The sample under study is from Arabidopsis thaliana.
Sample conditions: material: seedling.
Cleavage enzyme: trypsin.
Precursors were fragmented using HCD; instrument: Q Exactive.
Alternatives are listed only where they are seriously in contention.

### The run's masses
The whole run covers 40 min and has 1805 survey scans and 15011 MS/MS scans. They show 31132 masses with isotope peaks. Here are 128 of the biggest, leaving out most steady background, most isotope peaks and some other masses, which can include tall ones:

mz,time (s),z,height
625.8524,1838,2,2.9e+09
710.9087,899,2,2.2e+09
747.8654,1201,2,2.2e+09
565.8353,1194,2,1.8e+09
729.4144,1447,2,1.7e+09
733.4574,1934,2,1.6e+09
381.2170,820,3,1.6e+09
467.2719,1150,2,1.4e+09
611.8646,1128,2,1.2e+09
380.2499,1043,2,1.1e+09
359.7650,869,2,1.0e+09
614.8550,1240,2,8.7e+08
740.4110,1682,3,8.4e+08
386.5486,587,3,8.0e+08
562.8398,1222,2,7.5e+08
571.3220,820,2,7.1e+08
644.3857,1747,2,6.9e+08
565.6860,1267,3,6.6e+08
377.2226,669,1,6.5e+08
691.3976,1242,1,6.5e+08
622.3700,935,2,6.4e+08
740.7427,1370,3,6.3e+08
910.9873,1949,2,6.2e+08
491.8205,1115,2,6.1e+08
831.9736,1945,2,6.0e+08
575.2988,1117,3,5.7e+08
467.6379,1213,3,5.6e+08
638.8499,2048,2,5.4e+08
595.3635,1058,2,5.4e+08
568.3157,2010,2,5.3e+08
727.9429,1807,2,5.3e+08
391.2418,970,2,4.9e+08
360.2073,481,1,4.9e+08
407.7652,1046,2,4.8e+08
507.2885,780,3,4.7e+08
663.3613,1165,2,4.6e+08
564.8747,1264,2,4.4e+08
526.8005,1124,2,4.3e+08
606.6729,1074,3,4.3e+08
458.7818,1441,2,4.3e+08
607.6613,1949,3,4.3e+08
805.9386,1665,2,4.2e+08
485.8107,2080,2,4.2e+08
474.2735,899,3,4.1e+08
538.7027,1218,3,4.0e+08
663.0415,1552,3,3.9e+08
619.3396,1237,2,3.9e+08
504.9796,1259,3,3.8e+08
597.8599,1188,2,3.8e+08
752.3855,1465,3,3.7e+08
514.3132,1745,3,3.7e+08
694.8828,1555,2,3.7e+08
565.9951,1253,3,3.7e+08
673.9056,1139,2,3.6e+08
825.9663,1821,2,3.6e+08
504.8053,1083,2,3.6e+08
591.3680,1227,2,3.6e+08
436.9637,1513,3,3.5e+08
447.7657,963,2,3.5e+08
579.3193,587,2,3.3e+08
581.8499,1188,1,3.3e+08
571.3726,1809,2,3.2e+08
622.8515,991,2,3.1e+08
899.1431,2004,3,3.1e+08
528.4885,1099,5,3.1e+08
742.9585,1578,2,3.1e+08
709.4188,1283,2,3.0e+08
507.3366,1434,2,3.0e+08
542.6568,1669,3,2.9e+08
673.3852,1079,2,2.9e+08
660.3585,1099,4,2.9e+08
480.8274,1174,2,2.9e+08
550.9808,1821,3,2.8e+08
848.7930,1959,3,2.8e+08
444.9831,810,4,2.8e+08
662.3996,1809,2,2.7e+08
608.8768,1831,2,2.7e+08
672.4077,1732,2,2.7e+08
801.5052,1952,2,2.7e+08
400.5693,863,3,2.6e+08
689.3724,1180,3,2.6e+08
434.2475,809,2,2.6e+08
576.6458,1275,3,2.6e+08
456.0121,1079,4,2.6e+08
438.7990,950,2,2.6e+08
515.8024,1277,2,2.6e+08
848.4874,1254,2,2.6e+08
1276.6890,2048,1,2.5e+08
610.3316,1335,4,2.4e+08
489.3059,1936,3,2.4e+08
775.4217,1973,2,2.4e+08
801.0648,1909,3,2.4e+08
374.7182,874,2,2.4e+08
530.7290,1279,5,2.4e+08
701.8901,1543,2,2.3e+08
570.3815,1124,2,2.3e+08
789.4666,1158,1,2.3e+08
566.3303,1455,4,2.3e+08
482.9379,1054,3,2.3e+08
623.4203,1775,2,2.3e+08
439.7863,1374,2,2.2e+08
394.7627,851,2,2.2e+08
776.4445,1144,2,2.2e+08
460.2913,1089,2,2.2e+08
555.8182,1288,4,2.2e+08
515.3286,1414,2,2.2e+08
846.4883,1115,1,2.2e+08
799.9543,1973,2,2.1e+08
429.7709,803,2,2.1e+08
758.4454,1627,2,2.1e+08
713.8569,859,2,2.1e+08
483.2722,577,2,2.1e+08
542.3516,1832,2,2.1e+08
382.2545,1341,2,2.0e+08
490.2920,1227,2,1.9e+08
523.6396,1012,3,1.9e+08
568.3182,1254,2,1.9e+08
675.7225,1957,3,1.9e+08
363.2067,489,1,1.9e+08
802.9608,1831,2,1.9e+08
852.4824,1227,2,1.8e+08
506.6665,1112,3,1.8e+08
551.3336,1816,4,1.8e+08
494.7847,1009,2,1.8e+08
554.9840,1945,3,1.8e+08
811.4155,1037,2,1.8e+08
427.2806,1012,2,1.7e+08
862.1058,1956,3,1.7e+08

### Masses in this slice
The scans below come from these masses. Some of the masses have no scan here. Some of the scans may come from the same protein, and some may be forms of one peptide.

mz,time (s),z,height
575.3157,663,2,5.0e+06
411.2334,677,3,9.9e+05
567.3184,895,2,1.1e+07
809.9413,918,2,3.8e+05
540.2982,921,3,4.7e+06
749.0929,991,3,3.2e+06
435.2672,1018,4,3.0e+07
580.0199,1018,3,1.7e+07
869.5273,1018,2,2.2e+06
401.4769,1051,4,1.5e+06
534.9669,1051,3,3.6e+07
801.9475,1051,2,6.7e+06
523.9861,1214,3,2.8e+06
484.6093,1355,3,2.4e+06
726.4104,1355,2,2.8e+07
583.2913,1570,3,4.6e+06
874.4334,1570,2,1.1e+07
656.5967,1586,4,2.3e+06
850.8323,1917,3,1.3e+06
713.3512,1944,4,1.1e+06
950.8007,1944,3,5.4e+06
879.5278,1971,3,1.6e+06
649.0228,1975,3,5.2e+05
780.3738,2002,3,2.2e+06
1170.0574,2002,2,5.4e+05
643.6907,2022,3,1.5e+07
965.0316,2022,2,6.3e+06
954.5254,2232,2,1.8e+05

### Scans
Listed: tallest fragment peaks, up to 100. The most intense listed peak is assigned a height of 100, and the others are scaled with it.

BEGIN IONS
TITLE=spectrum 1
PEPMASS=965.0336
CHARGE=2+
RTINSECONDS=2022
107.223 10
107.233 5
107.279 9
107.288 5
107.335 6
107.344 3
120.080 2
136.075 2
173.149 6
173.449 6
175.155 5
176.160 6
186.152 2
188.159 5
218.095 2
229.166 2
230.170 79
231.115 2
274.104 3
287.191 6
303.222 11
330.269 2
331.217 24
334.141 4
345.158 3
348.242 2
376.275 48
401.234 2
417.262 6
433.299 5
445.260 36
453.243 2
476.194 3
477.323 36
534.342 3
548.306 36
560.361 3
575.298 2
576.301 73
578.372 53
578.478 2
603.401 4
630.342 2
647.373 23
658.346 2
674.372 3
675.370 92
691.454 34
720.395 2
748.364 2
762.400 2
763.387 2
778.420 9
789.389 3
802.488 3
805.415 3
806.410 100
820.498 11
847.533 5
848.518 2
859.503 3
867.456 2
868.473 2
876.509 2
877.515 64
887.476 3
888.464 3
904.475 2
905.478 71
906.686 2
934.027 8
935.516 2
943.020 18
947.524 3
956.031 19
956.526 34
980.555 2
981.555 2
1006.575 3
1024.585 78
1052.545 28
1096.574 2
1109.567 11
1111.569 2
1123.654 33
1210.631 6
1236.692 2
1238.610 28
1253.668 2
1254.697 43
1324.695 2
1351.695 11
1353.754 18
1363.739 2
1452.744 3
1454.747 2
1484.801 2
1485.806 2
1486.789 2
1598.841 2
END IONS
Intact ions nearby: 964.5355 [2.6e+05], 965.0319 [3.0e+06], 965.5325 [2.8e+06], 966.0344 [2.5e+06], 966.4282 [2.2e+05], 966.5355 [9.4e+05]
Fragment assignments:
- 376.275: y1
- 477.323: y2
- 578.372: y3
- 691.454: y4
- 820.498: y5
- 877.515: y6
- 1024.585: y7
- 1123.654: y8
- 1254.697: y9
- 1353.754: y10
- 1484.801: y11
- 1598.841: y12
- 331.217: b1
- 445.260: b2
- 576.301: b3
- 675.370: b4
- 806.410: b5
- 905.478: b6
- 1052.545: b7
- 1109.567: b8
- 1238.610: b9
- 1351.695: b10
- 1452.744: b11
- 560.361: y3-H2O
- 802.488: y5-H2O
- 859.503: y6-H2O
- 1006.575: y7-H2O
- 1236.692: y9-H2O
- 658.346: b4-NH3
- 789.389: b5-NH3
- 303.222: a1
- 417.262: a2
- 548.306: a3
- 647.373: a4
- 778.420: a5
- 956.031: precursor-H2O^2
- 956.526: precursor-NH3^2
- 231.115: int(MV)
- 334.141: int(FGE)
- 345.158: int(NMV)
- 120.080: imm(F)
- 230.170: intact tag
- 1485.806: y11+i
First choice: [+229.1629]-TNMVMVFGEITTK[+229.1629] [99%]
From: S-adenosylmethionine synthase 1 (SAM1, P23686) (or a close relative)

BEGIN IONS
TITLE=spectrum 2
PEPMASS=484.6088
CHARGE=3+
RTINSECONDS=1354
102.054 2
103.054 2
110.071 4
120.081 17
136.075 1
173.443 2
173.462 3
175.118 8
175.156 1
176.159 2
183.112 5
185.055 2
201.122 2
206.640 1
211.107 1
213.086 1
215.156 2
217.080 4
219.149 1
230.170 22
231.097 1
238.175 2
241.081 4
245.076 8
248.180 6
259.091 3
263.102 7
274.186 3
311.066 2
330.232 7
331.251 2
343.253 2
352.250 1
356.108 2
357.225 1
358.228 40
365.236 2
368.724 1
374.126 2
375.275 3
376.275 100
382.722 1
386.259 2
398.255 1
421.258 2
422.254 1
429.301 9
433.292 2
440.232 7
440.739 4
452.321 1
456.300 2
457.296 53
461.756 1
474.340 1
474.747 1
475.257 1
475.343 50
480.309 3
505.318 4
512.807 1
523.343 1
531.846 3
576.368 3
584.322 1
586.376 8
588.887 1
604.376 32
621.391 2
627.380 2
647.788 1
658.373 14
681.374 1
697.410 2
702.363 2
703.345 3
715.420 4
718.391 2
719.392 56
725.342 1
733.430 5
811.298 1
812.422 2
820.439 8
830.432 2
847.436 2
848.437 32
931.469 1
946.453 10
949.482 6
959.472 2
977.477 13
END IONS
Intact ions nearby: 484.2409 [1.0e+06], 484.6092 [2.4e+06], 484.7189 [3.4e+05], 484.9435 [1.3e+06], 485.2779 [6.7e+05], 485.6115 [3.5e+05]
Fragment assignments:
- 376.275: y1
- 475.343: y2
- 238.175: y2^2
- 733.430: y4
- 358.228: b1
- 457.296: b2
- 719.392: b4
- 848.437: b5
- 977.477: b6
- 586.376: y3-H2O
- 715.420: y4-H2O
- 702.363: b4-NH3
- 959.472: b6-H2O
- 330.232: a1
- 429.301: a2
- 576.368: a3
- 820.439: a5
- 949.482: a6
- 217.080: int(DE-CO)
- 231.097: int(EE-CO)
- 241.081: int(EE-H2O)
- 245.076: int(DE)
- 259.091: int(EE)
- 263.102: int(FD)
- 102.054: imm(E)
- 120.081: imm(F)
- 230.170: intact tag
First choice: [+229.1629]-QVFDEEVK[+229.1629] [99%]
From: NifU-like protein 1, chloroplastic (NIFU1, Q93W77)

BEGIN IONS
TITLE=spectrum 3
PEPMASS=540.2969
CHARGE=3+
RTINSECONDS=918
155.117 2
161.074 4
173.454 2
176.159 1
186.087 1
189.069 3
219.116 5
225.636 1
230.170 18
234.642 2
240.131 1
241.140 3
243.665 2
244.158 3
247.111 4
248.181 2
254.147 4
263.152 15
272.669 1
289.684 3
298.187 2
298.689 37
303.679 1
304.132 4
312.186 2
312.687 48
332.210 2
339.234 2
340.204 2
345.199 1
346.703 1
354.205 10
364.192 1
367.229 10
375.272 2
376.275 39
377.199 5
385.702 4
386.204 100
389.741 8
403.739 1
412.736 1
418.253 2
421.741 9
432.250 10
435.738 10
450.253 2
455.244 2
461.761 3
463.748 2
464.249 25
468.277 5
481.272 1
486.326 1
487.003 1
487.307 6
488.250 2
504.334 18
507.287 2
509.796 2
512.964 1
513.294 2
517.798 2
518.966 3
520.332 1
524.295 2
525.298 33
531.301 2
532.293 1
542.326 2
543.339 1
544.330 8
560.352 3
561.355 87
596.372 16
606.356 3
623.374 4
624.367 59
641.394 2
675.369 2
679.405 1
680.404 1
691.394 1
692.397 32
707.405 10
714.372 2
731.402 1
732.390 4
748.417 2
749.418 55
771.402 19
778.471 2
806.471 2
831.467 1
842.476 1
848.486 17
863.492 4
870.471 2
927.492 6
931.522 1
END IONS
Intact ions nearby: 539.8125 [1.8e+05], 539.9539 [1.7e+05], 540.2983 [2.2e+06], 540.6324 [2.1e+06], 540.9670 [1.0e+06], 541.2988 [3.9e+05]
Fragment assignments:
- 376.275: y1
- 504.334: y2
- 561.355: y3
- 692.397: y4
- 346.703: y4^2
- 749.418: y5
- 848.486: y6
- 367.229: b1
- 468.277: b2
- 234.642: b2^2
- 525.298: b3
- 263.152: b3^2
- 624.367: b4
- 312.687: b4^2
- 771.402: b5
- 386.204: b5^2
- 870.471: b6
- 435.738: b6^2
- 927.492: b7
- 464.249: b7^2
- 486.326: y2-H2O
- 487.307: y2-NH3
- 244.158: y2-NH3^2
- 544.330: y3-NH3
- 272.669: y3-NH3^2
- 675.369: y4-NH3
- 732.390: y5-NH3
- 831.467: y6-NH3
- 931.522: y7-CH4SO
- 225.636: b2-H2O^2
- 507.287: b3-H2O
- 254.147: b3-H2O^2
- 606.356: b4-H2O
- 303.679: b4-H2O^2
- 707.405: b5-CH4SO
- 377.199: b5-H2O^2
- 806.471: b6-CH4SO
- 863.492: b7-CH4SO
- 455.244: b7-H2O^2
- 339.234: a1
- 596.372: a4
- 842.476: a6
- 518.966: precursor-CH4SO^3
- 161.074: int(GM-CO)
- 186.087: int(GQ)
- 189.069: int(GM)
- 219.116: int(VM[+15.9949]-CO)
- 247.111: int(VM[+15.9949])
- 304.132: int(GVM[+15.9949])
- 230.170: intact tag
First choice: [+229.1629]-HTGVM[+15.9949]VGMGQK[+229.1629] [99%]
From: Actin-7 (ACT7, P53492) (or a close relative)

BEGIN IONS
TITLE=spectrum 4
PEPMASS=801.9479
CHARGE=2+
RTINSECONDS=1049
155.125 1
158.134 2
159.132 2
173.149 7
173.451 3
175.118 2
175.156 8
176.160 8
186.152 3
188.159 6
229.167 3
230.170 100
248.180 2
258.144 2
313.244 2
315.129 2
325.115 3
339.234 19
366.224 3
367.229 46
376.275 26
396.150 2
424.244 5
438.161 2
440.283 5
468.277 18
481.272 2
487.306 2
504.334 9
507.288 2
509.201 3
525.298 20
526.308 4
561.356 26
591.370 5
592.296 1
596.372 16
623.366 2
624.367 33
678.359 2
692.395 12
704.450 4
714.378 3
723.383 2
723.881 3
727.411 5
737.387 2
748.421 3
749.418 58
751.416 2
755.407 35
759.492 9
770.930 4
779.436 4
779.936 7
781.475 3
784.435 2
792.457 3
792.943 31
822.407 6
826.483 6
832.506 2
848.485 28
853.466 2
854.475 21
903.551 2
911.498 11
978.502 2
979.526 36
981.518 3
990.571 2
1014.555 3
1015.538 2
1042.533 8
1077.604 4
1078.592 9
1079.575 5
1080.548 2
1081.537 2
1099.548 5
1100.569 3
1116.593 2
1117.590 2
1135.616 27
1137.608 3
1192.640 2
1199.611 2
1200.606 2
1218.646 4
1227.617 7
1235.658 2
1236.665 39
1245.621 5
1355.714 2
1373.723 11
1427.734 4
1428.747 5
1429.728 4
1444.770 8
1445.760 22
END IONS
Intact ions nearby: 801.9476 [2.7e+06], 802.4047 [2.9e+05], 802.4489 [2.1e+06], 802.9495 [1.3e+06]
Against scan 3, the neutral mass is about 15.99 Da lighter. Shared peaks include that scan's b3, b4, y1, y2, y3, y4, y5 and y6. Shifted by that mass: scan 3's b5 to 755.407, b6 to 854.475, b7 to 911.498.
Fragment assignments:
- 376.275: y1
- 504.334: y2
- 561.356: y3
- 692.395: y4
- 749.418: y5
- 848.485: y6
- 979.526: y7
- 1078.592: y8
- 1135.616: y9
- 1236.665: y10
- 367.229: b1
- 468.277: b2
- 525.298: b3
- 624.367: b4
- 755.407: b5
- 854.475: b6
- 911.498: b7
- 1042.533: b8
- 1227.617: b10
- 487.306: y2-NH3
- 1218.646: y10-H2O
- 507.288: b3-H2O
- 339.234: a1
- 440.283: a2
- 596.372: a4
- 727.411: a5
- 826.483: a6
- 792.943: precursor-H2O^2
- 258.144: int(TGV)
- 230.170: intact tag
First choice: [+229.1629]-HTGVMVGMGQK[+229.1629] [99%]
From: Actin-7 (ACT7, P53492) (or a close relative)

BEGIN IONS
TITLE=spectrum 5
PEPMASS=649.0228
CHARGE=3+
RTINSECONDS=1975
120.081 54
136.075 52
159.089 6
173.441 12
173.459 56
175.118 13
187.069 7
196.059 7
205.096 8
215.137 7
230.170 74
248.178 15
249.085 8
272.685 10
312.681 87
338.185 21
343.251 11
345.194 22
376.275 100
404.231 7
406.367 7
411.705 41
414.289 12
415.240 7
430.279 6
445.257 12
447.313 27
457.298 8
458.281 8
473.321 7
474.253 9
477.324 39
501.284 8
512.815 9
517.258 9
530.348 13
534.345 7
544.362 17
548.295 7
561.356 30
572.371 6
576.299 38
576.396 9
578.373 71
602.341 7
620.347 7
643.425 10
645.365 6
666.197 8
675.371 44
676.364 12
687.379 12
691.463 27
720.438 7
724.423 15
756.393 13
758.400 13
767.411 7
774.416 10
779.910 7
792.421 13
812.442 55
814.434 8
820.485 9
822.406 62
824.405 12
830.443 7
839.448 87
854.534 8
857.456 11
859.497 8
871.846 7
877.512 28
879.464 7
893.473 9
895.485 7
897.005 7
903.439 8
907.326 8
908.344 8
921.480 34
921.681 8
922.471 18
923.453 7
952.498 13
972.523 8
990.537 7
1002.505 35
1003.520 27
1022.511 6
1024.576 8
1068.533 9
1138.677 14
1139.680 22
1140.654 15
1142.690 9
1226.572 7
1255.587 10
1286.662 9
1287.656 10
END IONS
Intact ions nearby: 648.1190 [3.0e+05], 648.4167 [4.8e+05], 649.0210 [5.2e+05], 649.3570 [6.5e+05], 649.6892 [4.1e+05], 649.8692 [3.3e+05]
Compared with scan 1, this peptide measures about 15.99 Da heavier. Recurring here: that scan's b4, y1, y2, y3, y4, y5, y6 and y7. Moved by the same mass: that scan's b5 to 822.406, b6 to 921.480, b7 to 1068.533.
Fragment assignments:
- 376.275: y1
- 477.324: y2
- 578.373: y3
- 691.463: y4
- 820.485: y5
- 877.512: y6
- 1024.576: y7
- 445.257: b2
- 576.299: b3
- 675.371: b4
- 822.406: b5
- 921.480: b6
- 1068.533: b7
- 859.497: y6-H2O
- 548.295: a3
- 893.473: a6
- 120.081: imm(F)
- 230.170: intact tag
First choice: [+229.1629]-TNMVM[+15.9949]VFGEITTK[+229.1629] [99%]
From: S-adenosylmethionine synthase 1 (SAM1, P23686) (or a close relative)

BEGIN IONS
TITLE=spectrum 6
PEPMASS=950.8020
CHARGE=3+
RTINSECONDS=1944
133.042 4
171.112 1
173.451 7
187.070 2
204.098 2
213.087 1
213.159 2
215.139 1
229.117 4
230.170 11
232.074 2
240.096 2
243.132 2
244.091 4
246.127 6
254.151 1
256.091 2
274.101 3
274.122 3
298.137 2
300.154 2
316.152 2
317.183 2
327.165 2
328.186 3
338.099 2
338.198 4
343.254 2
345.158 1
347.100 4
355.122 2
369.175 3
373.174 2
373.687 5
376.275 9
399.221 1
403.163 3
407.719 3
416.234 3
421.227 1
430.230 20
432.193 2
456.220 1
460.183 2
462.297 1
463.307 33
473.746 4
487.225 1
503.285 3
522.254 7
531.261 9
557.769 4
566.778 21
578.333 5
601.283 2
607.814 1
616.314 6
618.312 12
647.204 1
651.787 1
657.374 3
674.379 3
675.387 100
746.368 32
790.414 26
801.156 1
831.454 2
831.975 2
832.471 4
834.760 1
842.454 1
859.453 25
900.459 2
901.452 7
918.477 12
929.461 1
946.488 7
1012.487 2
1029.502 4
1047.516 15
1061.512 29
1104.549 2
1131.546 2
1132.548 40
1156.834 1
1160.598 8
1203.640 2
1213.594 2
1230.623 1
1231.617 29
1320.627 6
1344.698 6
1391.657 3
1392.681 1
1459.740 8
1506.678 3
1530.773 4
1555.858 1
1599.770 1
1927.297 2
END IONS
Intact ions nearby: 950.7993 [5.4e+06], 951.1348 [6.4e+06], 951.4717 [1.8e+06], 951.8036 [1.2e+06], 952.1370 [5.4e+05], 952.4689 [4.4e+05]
Fragment assignments:
- 376.275: y1
- 463.307: y2
- 578.333: y3
- 675.387: y4
- 338.198: y4^2
- 790.414: y5
- 918.477: y6
- 1047.516: y7
- 1160.598: y8
- 1320.627: y9
- 1391.657: y10
- 343.254: b1
- 503.285: b2
- 618.312: b3
- 746.368: b4
- 859.453: b5
- 946.488: b6
- 1061.512: b7
- 1132.548: b8
- 1231.617: b9
- 1344.698: b10
- 1459.740: b11
- 1530.773: b12
- 657.374: y4-H2O
- 900.459: y6-H2O
- 901.452: y6-NH3
- 1029.502: y7-H2O
- 929.461: b6-NH3
- 831.454: a5
- 1104.549: a8
- 171.112: int(AV)
- 187.070: int(DA)
- 213.087: int(DP)
- 213.159: int(VL)
- 215.139: int(LE-CO)
- 229.117: int(LD)
- 232.074: int(AC[+57.0215])
- 243.132: int(LE)
- 244.091: int(DQ)
- 246.127: int(C[+57.0215]L-CO)
- 256.091: int(SDA-H2O)
- 274.101: int(SDA)
- 274.122: int(C[+57.0215]L)
- 298.137: int(ISD-H2O)
- 300.154: int(LDA)
- 316.152: int(ISD)
- 328.186: int(VLD)
- 345.158: int(AC[+57.0215]L)
- 347.100: int(DAC[+57.0215])
- 373.174: int(SDAV)
- 399.221: int(DAVL)
- 403.163: int(C[+57.0215]LE)
- 460.183: int(LDAC[+57.0215])
- 133.042: imm(C(cam))
- 230.170: intact tag
First choice: [+229.1629]-LC[+57.0215]DQISDAVLDAC[+57.0215]LEQDPDSK[+229.1629] [99%]
From: S-adenosylmethionine synthase 1 (SAM1, P23686) (or a close relative)

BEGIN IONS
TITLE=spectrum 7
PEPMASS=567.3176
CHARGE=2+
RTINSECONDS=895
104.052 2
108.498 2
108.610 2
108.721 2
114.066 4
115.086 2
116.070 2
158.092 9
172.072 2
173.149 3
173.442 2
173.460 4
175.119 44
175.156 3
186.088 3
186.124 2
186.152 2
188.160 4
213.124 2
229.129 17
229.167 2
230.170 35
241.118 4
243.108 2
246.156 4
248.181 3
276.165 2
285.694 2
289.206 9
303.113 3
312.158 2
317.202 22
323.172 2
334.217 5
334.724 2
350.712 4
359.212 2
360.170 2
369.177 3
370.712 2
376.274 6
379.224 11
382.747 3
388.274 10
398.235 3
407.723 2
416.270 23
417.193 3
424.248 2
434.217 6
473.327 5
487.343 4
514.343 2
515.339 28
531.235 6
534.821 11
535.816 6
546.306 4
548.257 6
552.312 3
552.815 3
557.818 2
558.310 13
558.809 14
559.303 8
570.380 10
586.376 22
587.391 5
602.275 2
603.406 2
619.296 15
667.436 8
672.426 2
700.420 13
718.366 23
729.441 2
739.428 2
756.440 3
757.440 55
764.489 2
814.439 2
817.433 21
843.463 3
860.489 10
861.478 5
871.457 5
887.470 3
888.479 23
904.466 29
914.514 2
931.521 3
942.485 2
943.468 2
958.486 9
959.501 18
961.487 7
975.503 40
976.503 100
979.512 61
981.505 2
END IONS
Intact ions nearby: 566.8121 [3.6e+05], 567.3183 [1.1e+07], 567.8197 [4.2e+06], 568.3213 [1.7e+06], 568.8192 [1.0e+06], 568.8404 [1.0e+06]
Fragment assignments:
- 175.119: y1
- 246.156: y2
- 434.217: y4
- 548.257: y5
- 619.296: y6
- 718.366: y7
- 817.433: y8
- 317.202: b1
- 416.270: b2
- 515.339: b3
- 586.376: b4
- 700.420: b5
- 757.440: b6
- 888.479: b7
- 158.092: y1-NH3
- 229.129: y2-NH3
- 360.170: y3-NH3
- 417.193: y4-NH3
- 531.235: y5-NH3
- 602.275: y6-NH3
- 739.428: b6-H2O
- 871.457: b7-NH3
- 942.485: b8-NH3
- 289.206: a1
- 388.274: a2
- 487.343: a3
- 672.426: a5
- 729.441: a6
- 860.489: a7
- 558.310: precursor-H2O^2
- 558.809: precursor-NH3^2
- 172.072: int(NG)
- 186.088: int(AN)
- 243.108: int(ANG)
- 303.113: int(NGM)
- 104.052: imm(M)
- 230.170: intact tag
First choice: [+229.1629]-SVVANGMAR [99%]
From: S-adenosylmethionine synthase 1 (SAM1, P23686) (or a close relative)

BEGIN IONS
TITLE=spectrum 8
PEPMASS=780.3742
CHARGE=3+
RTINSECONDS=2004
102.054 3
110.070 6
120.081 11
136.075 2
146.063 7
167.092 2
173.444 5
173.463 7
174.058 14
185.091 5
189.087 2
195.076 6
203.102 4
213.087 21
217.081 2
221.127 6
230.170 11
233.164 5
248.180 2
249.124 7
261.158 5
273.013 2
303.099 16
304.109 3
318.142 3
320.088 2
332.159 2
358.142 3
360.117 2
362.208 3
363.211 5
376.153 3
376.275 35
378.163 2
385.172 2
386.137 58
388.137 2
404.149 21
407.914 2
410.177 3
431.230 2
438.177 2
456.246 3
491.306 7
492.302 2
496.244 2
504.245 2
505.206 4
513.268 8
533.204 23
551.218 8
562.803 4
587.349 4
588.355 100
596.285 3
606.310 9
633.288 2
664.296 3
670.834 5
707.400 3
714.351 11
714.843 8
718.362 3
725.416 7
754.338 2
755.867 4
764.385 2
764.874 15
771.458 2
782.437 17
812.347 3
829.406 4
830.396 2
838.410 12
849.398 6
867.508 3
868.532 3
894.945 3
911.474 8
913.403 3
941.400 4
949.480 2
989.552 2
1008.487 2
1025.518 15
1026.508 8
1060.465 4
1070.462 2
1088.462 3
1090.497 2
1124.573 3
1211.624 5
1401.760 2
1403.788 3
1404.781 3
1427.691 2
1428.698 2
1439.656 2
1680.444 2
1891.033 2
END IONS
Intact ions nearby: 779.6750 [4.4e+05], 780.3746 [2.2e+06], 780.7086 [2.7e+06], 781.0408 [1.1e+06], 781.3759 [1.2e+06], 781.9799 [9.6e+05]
Fragment assignments:
- 376.275: y1
- 491.306: y2
- 588.355: y3
- 725.416: y4
- 363.211: y4^2
- 782.437: y5
- 911.474: y6
- 456.246: y6^2
- 1025.518: y7
- 513.268: y7^2
- 1124.573: y8
- 562.803: y8^2
- 1211.624: y9
- 606.310: y9^2
- 670.834: y10^2
- 1427.691: y11
- 714.351: y11^2
- 764.874: y12^2
- 838.410: y13^2
- 894.945: y14^2
- 174.058: b1
- 303.099: b2
- 404.149: b3
- 551.218: b4
- 664.296: b5
- 707.400: y4-H2O
- 1008.487: y7-NH3
- 755.867: y12-H2O^2
- 829.406: y13-H2O^2
- 386.137: b3-H2O
- 533.204: b4-H2O
- 146.063: a1
- 376.153: a3
- 185.091: int(PD-CO)
- 189.087: int(TS)
- 213.087: int(PD)
- 217.081: int(SE)
- 221.127: int(TF-CO)
- 233.164: int(FL-CO)
- 249.124: int(TF)
- 261.158: int(FL)
- 362.208: int(TFL)
- 378.163: int(ETF)
- 102.054: imm(E)
- 110.070: imm(H)
- 120.081: imm(F)
- 230.170: intact tag
- 1428.698: y11+i
First choice: [+42.0106]-METFLFTSESVNEGHPDK[+229.1629] [99%]
From: S-adenosylmethionine synthase 1 (SAM1, P23686) (or a close relative)

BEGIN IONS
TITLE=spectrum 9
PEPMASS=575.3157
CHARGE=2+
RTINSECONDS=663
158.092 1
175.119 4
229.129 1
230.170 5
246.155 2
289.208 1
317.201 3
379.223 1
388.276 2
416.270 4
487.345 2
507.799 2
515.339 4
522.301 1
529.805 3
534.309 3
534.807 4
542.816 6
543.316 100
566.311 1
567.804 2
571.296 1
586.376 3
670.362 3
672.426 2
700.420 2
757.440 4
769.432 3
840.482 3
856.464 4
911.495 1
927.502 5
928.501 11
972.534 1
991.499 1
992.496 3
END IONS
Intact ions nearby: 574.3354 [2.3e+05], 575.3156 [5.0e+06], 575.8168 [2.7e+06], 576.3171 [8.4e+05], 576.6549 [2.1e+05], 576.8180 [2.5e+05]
Compared with scan 7, this peptide measures about 16.00 Da heavier. The peaks in common include that scan's b1, b2, b3, b4, b5, b6, y1 and y2.
Fragment assignments:
- 175.119: y1
- 246.155: y2
- 317.201: b1
- 416.270: b2
- 515.339: b3
- 586.376: b4
- 700.420: b5
- 757.440: b6
- 158.092: y1-NH3
- 229.129: y2-NH3
- 571.296: y6-CH4SO
- 670.362: y7-CH4SO
- 769.432: y8-CH4SO
- 840.482: b7-CH4SO
- 289.208: a1
- 388.276: a2
- 487.345: a3
- 672.426: a5
- 543.316: precursor-CH4SO^2
- 566.311: precursor-H2O^2
- 230.170: intact tag
First choice: [+229.1629]-SVVANGM[+15.9949]AR [99%]
From: S-adenosylmethionine synthase 1 (SAM1, P23686) (or a close relative)

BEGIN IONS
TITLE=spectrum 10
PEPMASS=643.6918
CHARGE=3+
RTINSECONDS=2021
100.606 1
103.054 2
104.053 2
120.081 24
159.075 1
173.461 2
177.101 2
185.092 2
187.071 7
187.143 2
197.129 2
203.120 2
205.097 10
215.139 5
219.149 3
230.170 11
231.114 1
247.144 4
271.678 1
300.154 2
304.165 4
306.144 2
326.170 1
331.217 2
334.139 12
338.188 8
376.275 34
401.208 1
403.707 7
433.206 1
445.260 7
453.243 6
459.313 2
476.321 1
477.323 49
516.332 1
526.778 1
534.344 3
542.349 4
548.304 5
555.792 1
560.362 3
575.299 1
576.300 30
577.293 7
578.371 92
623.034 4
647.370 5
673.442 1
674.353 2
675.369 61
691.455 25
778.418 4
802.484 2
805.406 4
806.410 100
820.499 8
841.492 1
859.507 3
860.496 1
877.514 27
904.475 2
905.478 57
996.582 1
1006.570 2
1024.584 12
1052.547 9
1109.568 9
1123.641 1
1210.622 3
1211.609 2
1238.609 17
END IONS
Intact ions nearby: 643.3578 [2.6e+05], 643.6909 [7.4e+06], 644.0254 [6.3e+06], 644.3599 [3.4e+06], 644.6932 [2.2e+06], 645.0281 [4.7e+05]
Same neutral mass as scan 1, at another charge and at about the same time. The peaks in common include scan 1's b9, y1, y2, y3, y4, y5, y6 and y7.
Fragment assignments:
- 376.275: y1
- 477.323: y2
- 578.371: y3
- 691.455: y4
- 820.499: y5
- 877.514: y6
- 1024.584: y7
- 331.217: b1
- 445.260: b2
- 576.300: b3
- 675.369: b4
- 806.410: b5
- 905.478: b6
- 1052.547: b7
- 1109.568: b8
- 1238.609: b9
- 459.313: y2-H2O
- 560.362: y3-H2O
- 673.442: y4-H2O
- 802.484: y5-H2O
- 859.507: y6-H2O
- 860.496: y6-NH3
- 1006.570: y7-H2O
- 548.304: a3
- 647.370: a4
- 778.418: a5
- 1210.622: a9
- 159.075: int(GE-CO)
- 177.101: int(FG-CO)
- 187.071: int(GE)
- 187.143: int(IT-CO)
- 197.129: int(IT-H2O)
- 203.120: int(MV-CO)
- 205.097: int(FG)
- 215.139: int(IT)
- 219.149: int(VF-CO)
- 231.114: int(MV)
- 247.144: int(VF)
- 300.154: int(GEI)
- 304.165: int(VFG)
- 334.139: int(FGE)
- 433.206: int(VFGE)
- 104.053: imm(M)
- 120.081: imm(F)
- 230.170: intact tag
First choice: [+229.1629]-TNMVMVFGEITTK[+229.1629] [99%]
From: S-adenosylmethionine synthase 1 (SAM1, P23686) (or a close relative)

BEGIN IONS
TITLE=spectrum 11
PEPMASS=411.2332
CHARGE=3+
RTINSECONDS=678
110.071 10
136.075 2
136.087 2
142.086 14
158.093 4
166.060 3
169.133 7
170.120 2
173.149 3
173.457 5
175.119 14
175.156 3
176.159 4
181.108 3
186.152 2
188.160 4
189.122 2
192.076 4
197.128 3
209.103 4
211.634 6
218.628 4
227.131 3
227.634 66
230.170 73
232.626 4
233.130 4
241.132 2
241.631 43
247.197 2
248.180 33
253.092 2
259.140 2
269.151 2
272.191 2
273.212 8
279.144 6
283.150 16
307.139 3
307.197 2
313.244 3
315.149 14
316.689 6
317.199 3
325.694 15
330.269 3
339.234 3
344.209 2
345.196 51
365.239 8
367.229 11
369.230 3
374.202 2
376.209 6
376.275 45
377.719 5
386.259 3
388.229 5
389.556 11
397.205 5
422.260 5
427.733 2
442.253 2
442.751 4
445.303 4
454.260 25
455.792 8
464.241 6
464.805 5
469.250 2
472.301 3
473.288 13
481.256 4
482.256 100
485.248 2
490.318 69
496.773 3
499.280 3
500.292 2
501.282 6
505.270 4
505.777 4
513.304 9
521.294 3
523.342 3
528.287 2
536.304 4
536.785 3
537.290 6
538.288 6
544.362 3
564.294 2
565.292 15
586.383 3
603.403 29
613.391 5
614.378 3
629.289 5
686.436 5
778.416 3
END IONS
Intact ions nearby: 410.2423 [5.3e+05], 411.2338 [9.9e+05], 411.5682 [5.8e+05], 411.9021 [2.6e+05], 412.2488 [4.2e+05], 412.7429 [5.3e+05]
Fragment assignments: none made
First choice: unidentified

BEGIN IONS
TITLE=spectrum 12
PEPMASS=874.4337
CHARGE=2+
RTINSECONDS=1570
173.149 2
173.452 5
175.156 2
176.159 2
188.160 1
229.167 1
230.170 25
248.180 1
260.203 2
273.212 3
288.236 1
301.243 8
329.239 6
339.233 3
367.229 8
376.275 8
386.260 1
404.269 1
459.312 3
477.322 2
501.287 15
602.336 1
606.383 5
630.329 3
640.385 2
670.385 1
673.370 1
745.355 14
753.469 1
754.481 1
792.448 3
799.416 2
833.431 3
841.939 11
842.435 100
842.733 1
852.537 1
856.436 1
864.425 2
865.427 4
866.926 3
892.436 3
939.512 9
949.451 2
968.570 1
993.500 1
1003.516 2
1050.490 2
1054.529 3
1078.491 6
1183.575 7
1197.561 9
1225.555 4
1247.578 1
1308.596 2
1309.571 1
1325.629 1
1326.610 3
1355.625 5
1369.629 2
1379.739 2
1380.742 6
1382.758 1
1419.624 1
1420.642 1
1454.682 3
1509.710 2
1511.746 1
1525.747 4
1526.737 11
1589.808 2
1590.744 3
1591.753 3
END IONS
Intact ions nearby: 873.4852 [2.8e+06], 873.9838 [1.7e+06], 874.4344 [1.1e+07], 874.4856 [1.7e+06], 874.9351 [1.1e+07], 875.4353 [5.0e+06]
Fragment assignments:
- 376.275: y1
- 670.385: y3
- 799.416: y4
- 856.436: y5
- 1003.516: y6
- 1247.578: y8
- 1419.624: y10
- 329.239: b1
- 386.260: b2
- 501.287: b3
- 630.329: b4
- 745.355: b5
- 892.436: b6
- 949.451: b7
- 1078.491: b8
- 1225.555: b9
- 459.312: y2-CH4SO
- 606.383: y3-CH4SO
- 792.448: y5-CH4SO
- 939.512: y6-CH4SO
- 1183.575: y8-CH4SO
- 1355.625: y10-CH4SO
- 1308.596: b10-CH4SO
- 301.243: a1
- 602.336: a4
- 864.425: a6
- 1050.490: a8
- 1197.561: a9
- 842.435: precursor-CH4SO^2
- 865.427: precursor-H2O^2
- 230.170: intact tag
First choice: [+229.1629]-VGDEDFGEFM[+15.9949]K[+229.1629] [99%]
From: hypothetical protein (AT9943_LOCUS3214, A0A7G2E0W2)
Looks chimeric with: [+229.1629]-HPWEDVLYTK[+229.1629] [z=2] - y2 477.322, y3 640.385, y4 753.469, y5 852.537, b6 993.500, y9 1379.739

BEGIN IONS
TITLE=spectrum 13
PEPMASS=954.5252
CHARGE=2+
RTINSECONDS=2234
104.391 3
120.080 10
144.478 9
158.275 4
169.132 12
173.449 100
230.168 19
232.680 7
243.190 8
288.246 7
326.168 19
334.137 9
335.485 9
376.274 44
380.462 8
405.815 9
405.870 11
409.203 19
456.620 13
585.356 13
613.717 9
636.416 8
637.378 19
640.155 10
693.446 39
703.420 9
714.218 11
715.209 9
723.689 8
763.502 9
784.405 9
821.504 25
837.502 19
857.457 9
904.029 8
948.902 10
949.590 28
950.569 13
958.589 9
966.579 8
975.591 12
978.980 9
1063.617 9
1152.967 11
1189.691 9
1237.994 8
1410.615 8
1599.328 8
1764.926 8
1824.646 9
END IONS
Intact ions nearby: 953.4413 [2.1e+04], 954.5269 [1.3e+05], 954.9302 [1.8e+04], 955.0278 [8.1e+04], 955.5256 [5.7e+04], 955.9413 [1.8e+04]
Fragment assignments: none made
First choice: unidentified

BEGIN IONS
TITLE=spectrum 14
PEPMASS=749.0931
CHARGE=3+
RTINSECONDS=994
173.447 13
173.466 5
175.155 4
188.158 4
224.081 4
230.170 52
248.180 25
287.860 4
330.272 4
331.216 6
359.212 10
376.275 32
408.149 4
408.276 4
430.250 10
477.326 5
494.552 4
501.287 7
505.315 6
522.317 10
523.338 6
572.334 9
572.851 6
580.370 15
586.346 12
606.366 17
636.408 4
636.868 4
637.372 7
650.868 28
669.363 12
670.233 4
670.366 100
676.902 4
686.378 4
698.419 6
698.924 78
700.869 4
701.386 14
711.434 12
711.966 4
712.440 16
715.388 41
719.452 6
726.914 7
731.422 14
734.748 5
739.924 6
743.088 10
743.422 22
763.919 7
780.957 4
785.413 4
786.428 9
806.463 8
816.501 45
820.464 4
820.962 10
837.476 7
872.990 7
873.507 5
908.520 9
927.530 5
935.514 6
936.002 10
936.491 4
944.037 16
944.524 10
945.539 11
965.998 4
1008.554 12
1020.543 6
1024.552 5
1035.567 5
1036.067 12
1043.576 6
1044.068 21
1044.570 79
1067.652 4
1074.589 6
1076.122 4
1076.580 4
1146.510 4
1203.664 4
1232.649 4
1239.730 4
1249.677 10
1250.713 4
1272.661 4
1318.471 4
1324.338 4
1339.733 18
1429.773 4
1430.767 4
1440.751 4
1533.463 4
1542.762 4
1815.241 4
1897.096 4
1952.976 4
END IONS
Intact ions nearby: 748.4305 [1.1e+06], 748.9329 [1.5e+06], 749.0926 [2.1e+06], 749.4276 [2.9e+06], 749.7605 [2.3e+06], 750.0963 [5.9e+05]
Fragment assignments:
- 376.275: y1
- 505.315: y2
- 606.366: y3
- 719.452: y4
- 816.501: y5
- 945.539: y6
- 1074.589: y7
- 837.476: y10^2
- 872.990: y11^2
- 908.520: y12^2
- 944.037: y13^2
- 359.212: b1
- 430.250: b2
- 501.287: b3
- 572.334: b4
- 686.378: b5
- 522.317: b6^2
- 586.346: b7^2
- 650.868: b8^2
- 1429.773: b9
- 715.388: b9^2
- 763.919: b10^2
- 820.464: b11^2
- 935.514: b13^2
- 927.530: y6-H2O
- 331.216: a1
- 743.088: precursor-H2O^3
- 743.422: precursor-NH3^3
- 230.170: intact tag
- 1430.767: b9+i
First choice: [+229.1629]-EAAANK[+229.1629]QEEPITEK[+229.1629] [99%]
From: Neurofilament protein-like protein (At3g05900, F4J9K9)

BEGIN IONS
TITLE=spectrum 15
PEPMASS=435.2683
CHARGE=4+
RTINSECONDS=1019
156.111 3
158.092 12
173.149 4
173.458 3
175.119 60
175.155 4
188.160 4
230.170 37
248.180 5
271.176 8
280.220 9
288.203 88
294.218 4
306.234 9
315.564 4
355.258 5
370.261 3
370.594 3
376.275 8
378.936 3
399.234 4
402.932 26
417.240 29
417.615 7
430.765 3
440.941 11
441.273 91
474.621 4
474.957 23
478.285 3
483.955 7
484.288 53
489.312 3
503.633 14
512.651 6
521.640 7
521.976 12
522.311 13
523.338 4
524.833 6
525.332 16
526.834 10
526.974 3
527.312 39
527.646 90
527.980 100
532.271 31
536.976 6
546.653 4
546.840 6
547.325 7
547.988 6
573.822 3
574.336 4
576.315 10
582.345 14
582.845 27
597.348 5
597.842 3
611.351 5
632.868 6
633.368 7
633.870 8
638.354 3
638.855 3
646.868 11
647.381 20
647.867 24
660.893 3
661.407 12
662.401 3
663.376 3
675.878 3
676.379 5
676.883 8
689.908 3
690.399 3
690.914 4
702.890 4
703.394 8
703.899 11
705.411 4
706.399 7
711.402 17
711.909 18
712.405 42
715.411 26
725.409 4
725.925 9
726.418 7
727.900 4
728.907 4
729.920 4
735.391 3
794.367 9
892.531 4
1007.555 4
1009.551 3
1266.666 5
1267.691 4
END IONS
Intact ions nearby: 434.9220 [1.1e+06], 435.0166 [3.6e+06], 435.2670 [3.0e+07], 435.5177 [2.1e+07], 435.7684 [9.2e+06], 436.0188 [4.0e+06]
Fragment assignments:
- 175.119: y1
- 288.203: y2
- 417.240: y3
- 532.271: y4
- 794.367: y6
- 576.315: y7^2
- 294.218: b1^2
- 315.564: b2^3
- 402.932: b4^3
- 661.407: b5^2
- 441.273: b5^3
- 725.925: b6^2
- 484.288: b6^3
- 158.092: y1-NH3
- 271.176: y2-NH3
- 399.234: y3-H2O
- 430.765: precursor-H2O^4
- 735.391: int(K[+229.1629]FDD)
- 230.170: intact tag
First choice: [+229.1629]-K[+229.1629]K[+229.1629]FDDEIR [95%]
From: ATP synthase subunit d, mitochondrial (At3g52300, Q9FT52)

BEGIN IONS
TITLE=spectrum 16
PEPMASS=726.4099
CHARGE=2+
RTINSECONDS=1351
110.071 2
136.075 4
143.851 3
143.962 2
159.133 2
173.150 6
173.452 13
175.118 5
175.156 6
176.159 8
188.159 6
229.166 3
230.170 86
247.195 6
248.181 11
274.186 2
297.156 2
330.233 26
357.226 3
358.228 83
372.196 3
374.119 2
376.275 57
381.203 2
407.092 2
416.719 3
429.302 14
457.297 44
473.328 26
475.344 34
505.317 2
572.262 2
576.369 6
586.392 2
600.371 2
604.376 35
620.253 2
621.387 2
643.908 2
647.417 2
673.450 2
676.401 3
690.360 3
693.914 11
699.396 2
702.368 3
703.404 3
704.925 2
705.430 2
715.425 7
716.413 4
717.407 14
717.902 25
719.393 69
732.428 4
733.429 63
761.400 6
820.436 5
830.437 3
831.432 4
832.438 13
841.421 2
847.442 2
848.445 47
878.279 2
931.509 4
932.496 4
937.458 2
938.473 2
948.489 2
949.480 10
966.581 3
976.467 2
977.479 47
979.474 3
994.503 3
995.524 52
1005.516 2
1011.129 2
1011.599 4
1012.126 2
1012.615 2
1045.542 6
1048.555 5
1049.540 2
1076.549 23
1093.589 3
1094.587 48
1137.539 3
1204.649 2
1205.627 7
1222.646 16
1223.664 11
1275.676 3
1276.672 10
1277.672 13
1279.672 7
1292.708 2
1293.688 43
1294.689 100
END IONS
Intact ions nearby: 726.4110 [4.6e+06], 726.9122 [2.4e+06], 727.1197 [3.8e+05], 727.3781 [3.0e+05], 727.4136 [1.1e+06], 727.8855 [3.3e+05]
Same neutral mass as scan 2, at another charge and at about the same time. Shared peaks include scan 2's b1, b2, b4, b6, y1, y2 and y4.
Fragment assignments:
- 376.275: y1
- 475.344: y2
- 733.429: y4
- 995.524: y6
- 1094.587: y7
- 358.228: b1
- 457.297: b2
- 719.393: b4
- 977.479: b6
- 1076.549: b7
- 715.425: y4-H2O
- 831.432: y5-NH3
- 702.368: b4-NH3
- 330.233: a1
- 429.302: a2
- 576.369: a3
- 949.480: a6
- 1048.555: a7
- 717.407: precursor-H2O^2
- 717.902: precursor-NH3^2
- 374.119: int(DEE)
- 230.170: intact tag
First choice: [+229.1629]-QVFDEEVK[+229.1629] [99%]
From: NifU-like protein 1, chloroplastic (NIFU1, Q93W77)

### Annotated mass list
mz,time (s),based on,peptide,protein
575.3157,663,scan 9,[+229.1629]-SVVANGM[+15.9949]AR,SAM1 (or a close relative)
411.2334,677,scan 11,unknown,-
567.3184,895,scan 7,[+229.1629]-SVVANGMAR,SAM1 (or a close relative)
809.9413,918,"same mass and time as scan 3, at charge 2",[+229.1629]-HTGVM[+15.9949]VGMGQK[+229.1629],ACT7 (or a close relative)
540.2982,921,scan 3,[+229.1629]-HTGVM[+15.9949]VGMGQK[+229.1629],ACT7 (or a close relative)
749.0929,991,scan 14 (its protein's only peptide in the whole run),[+229.1629]-EAAANK[+229.1629]QEEPITEK[+229.1629],Neurofilament protein-like protein (F4J9K9) (rests on one peptide)
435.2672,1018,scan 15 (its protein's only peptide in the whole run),[+229.1629]-K[+229.1629]K[+229.1629]FDDEIR,At3g52300 (rests on one peptide)
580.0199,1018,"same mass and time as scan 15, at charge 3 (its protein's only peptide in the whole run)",[+229.1629]-K[+229.1629]K[+229.1629]FDDEIR,At3g52300 (rests on one peptide)
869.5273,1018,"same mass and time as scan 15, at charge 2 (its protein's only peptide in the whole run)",[+229.1629]-K[+229.1629]K[+229.1629]FDDEIR,At3g52300 (rests on one peptide)
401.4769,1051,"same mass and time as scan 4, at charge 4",[+229.1629]-HTGVMVGMGQK[+229.1629],ACT7 (or a close relative)
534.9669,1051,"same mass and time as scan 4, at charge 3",[+229.1629]-HTGVMVGMGQK[+229.1629],ACT7 (or a close relative)
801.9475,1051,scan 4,[+229.1629]-HTGVMVGMGQK[+229.1629],ACT7 (or a close relative)
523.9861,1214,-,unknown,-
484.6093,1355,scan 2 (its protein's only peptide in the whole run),[+229.1629]-QVFDEEVK[+229.1629],NIFU1 (rests on one peptide)
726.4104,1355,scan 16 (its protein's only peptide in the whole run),[+229.1629]-QVFDEEVK[+229.1629],NIFU1 (rests on one peptide)
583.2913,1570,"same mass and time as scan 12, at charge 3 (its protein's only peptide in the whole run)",[+229.1629]-VGDEDFGEFM[+15.9949]K[+229.1629],hypothetical protein (A0A7G2E0W2) (rests on one peptide)
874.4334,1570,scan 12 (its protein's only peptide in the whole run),[+229.1629]-VGDEDFGEFM[+15.9949]K[+229.1629],hypothetical protein (A0A7G2E0W2) (rests on one peptide)
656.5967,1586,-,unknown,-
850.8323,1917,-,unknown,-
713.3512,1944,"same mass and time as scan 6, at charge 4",[+229.1629]-LC[+57.0215]DQISDAVLDAC[+57.0215]LEQDPDSK[+229.1629],SAM1 (or a close relative)
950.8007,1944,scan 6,[+229.1629]-LC[+57.0215]DQISDAVLDAC[+57.0215]LEQDPDSK[+229.1629],SAM1 (or a close relative)
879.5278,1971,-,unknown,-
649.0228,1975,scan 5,[+229.1629]-TNMVM[+15.9949]VFGEITTK[+229.1629],SAM1 (or a close relative)
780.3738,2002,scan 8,[+42.0106]-METFLFTSESVNEGHPDK[+229.1629],SAM1 (or a close relative)
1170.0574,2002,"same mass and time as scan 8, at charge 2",[+42.0106]-METFLFTSESVNEGHPDK[+229.1629],SAM1 (or a close relative)
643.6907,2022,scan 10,[+229.1629]-TNMVMVFGEITTK[+229.1629],SAM1 (or a close relative)
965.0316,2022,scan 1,[+229.1629]-TNMVMVFGEITTK[+229.1629],SAM1 (or a close relative)
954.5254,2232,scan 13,unknown,-

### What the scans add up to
- Scans 1, 5, 6, 7, 8, 9 and 10: 4 peptides of S-adenosylmethionine synthase 1 (SAM1, P23686). These scans cover residues 1-39, 48-60 and 292-300 of its 393 residues. Each could also come from a close relative.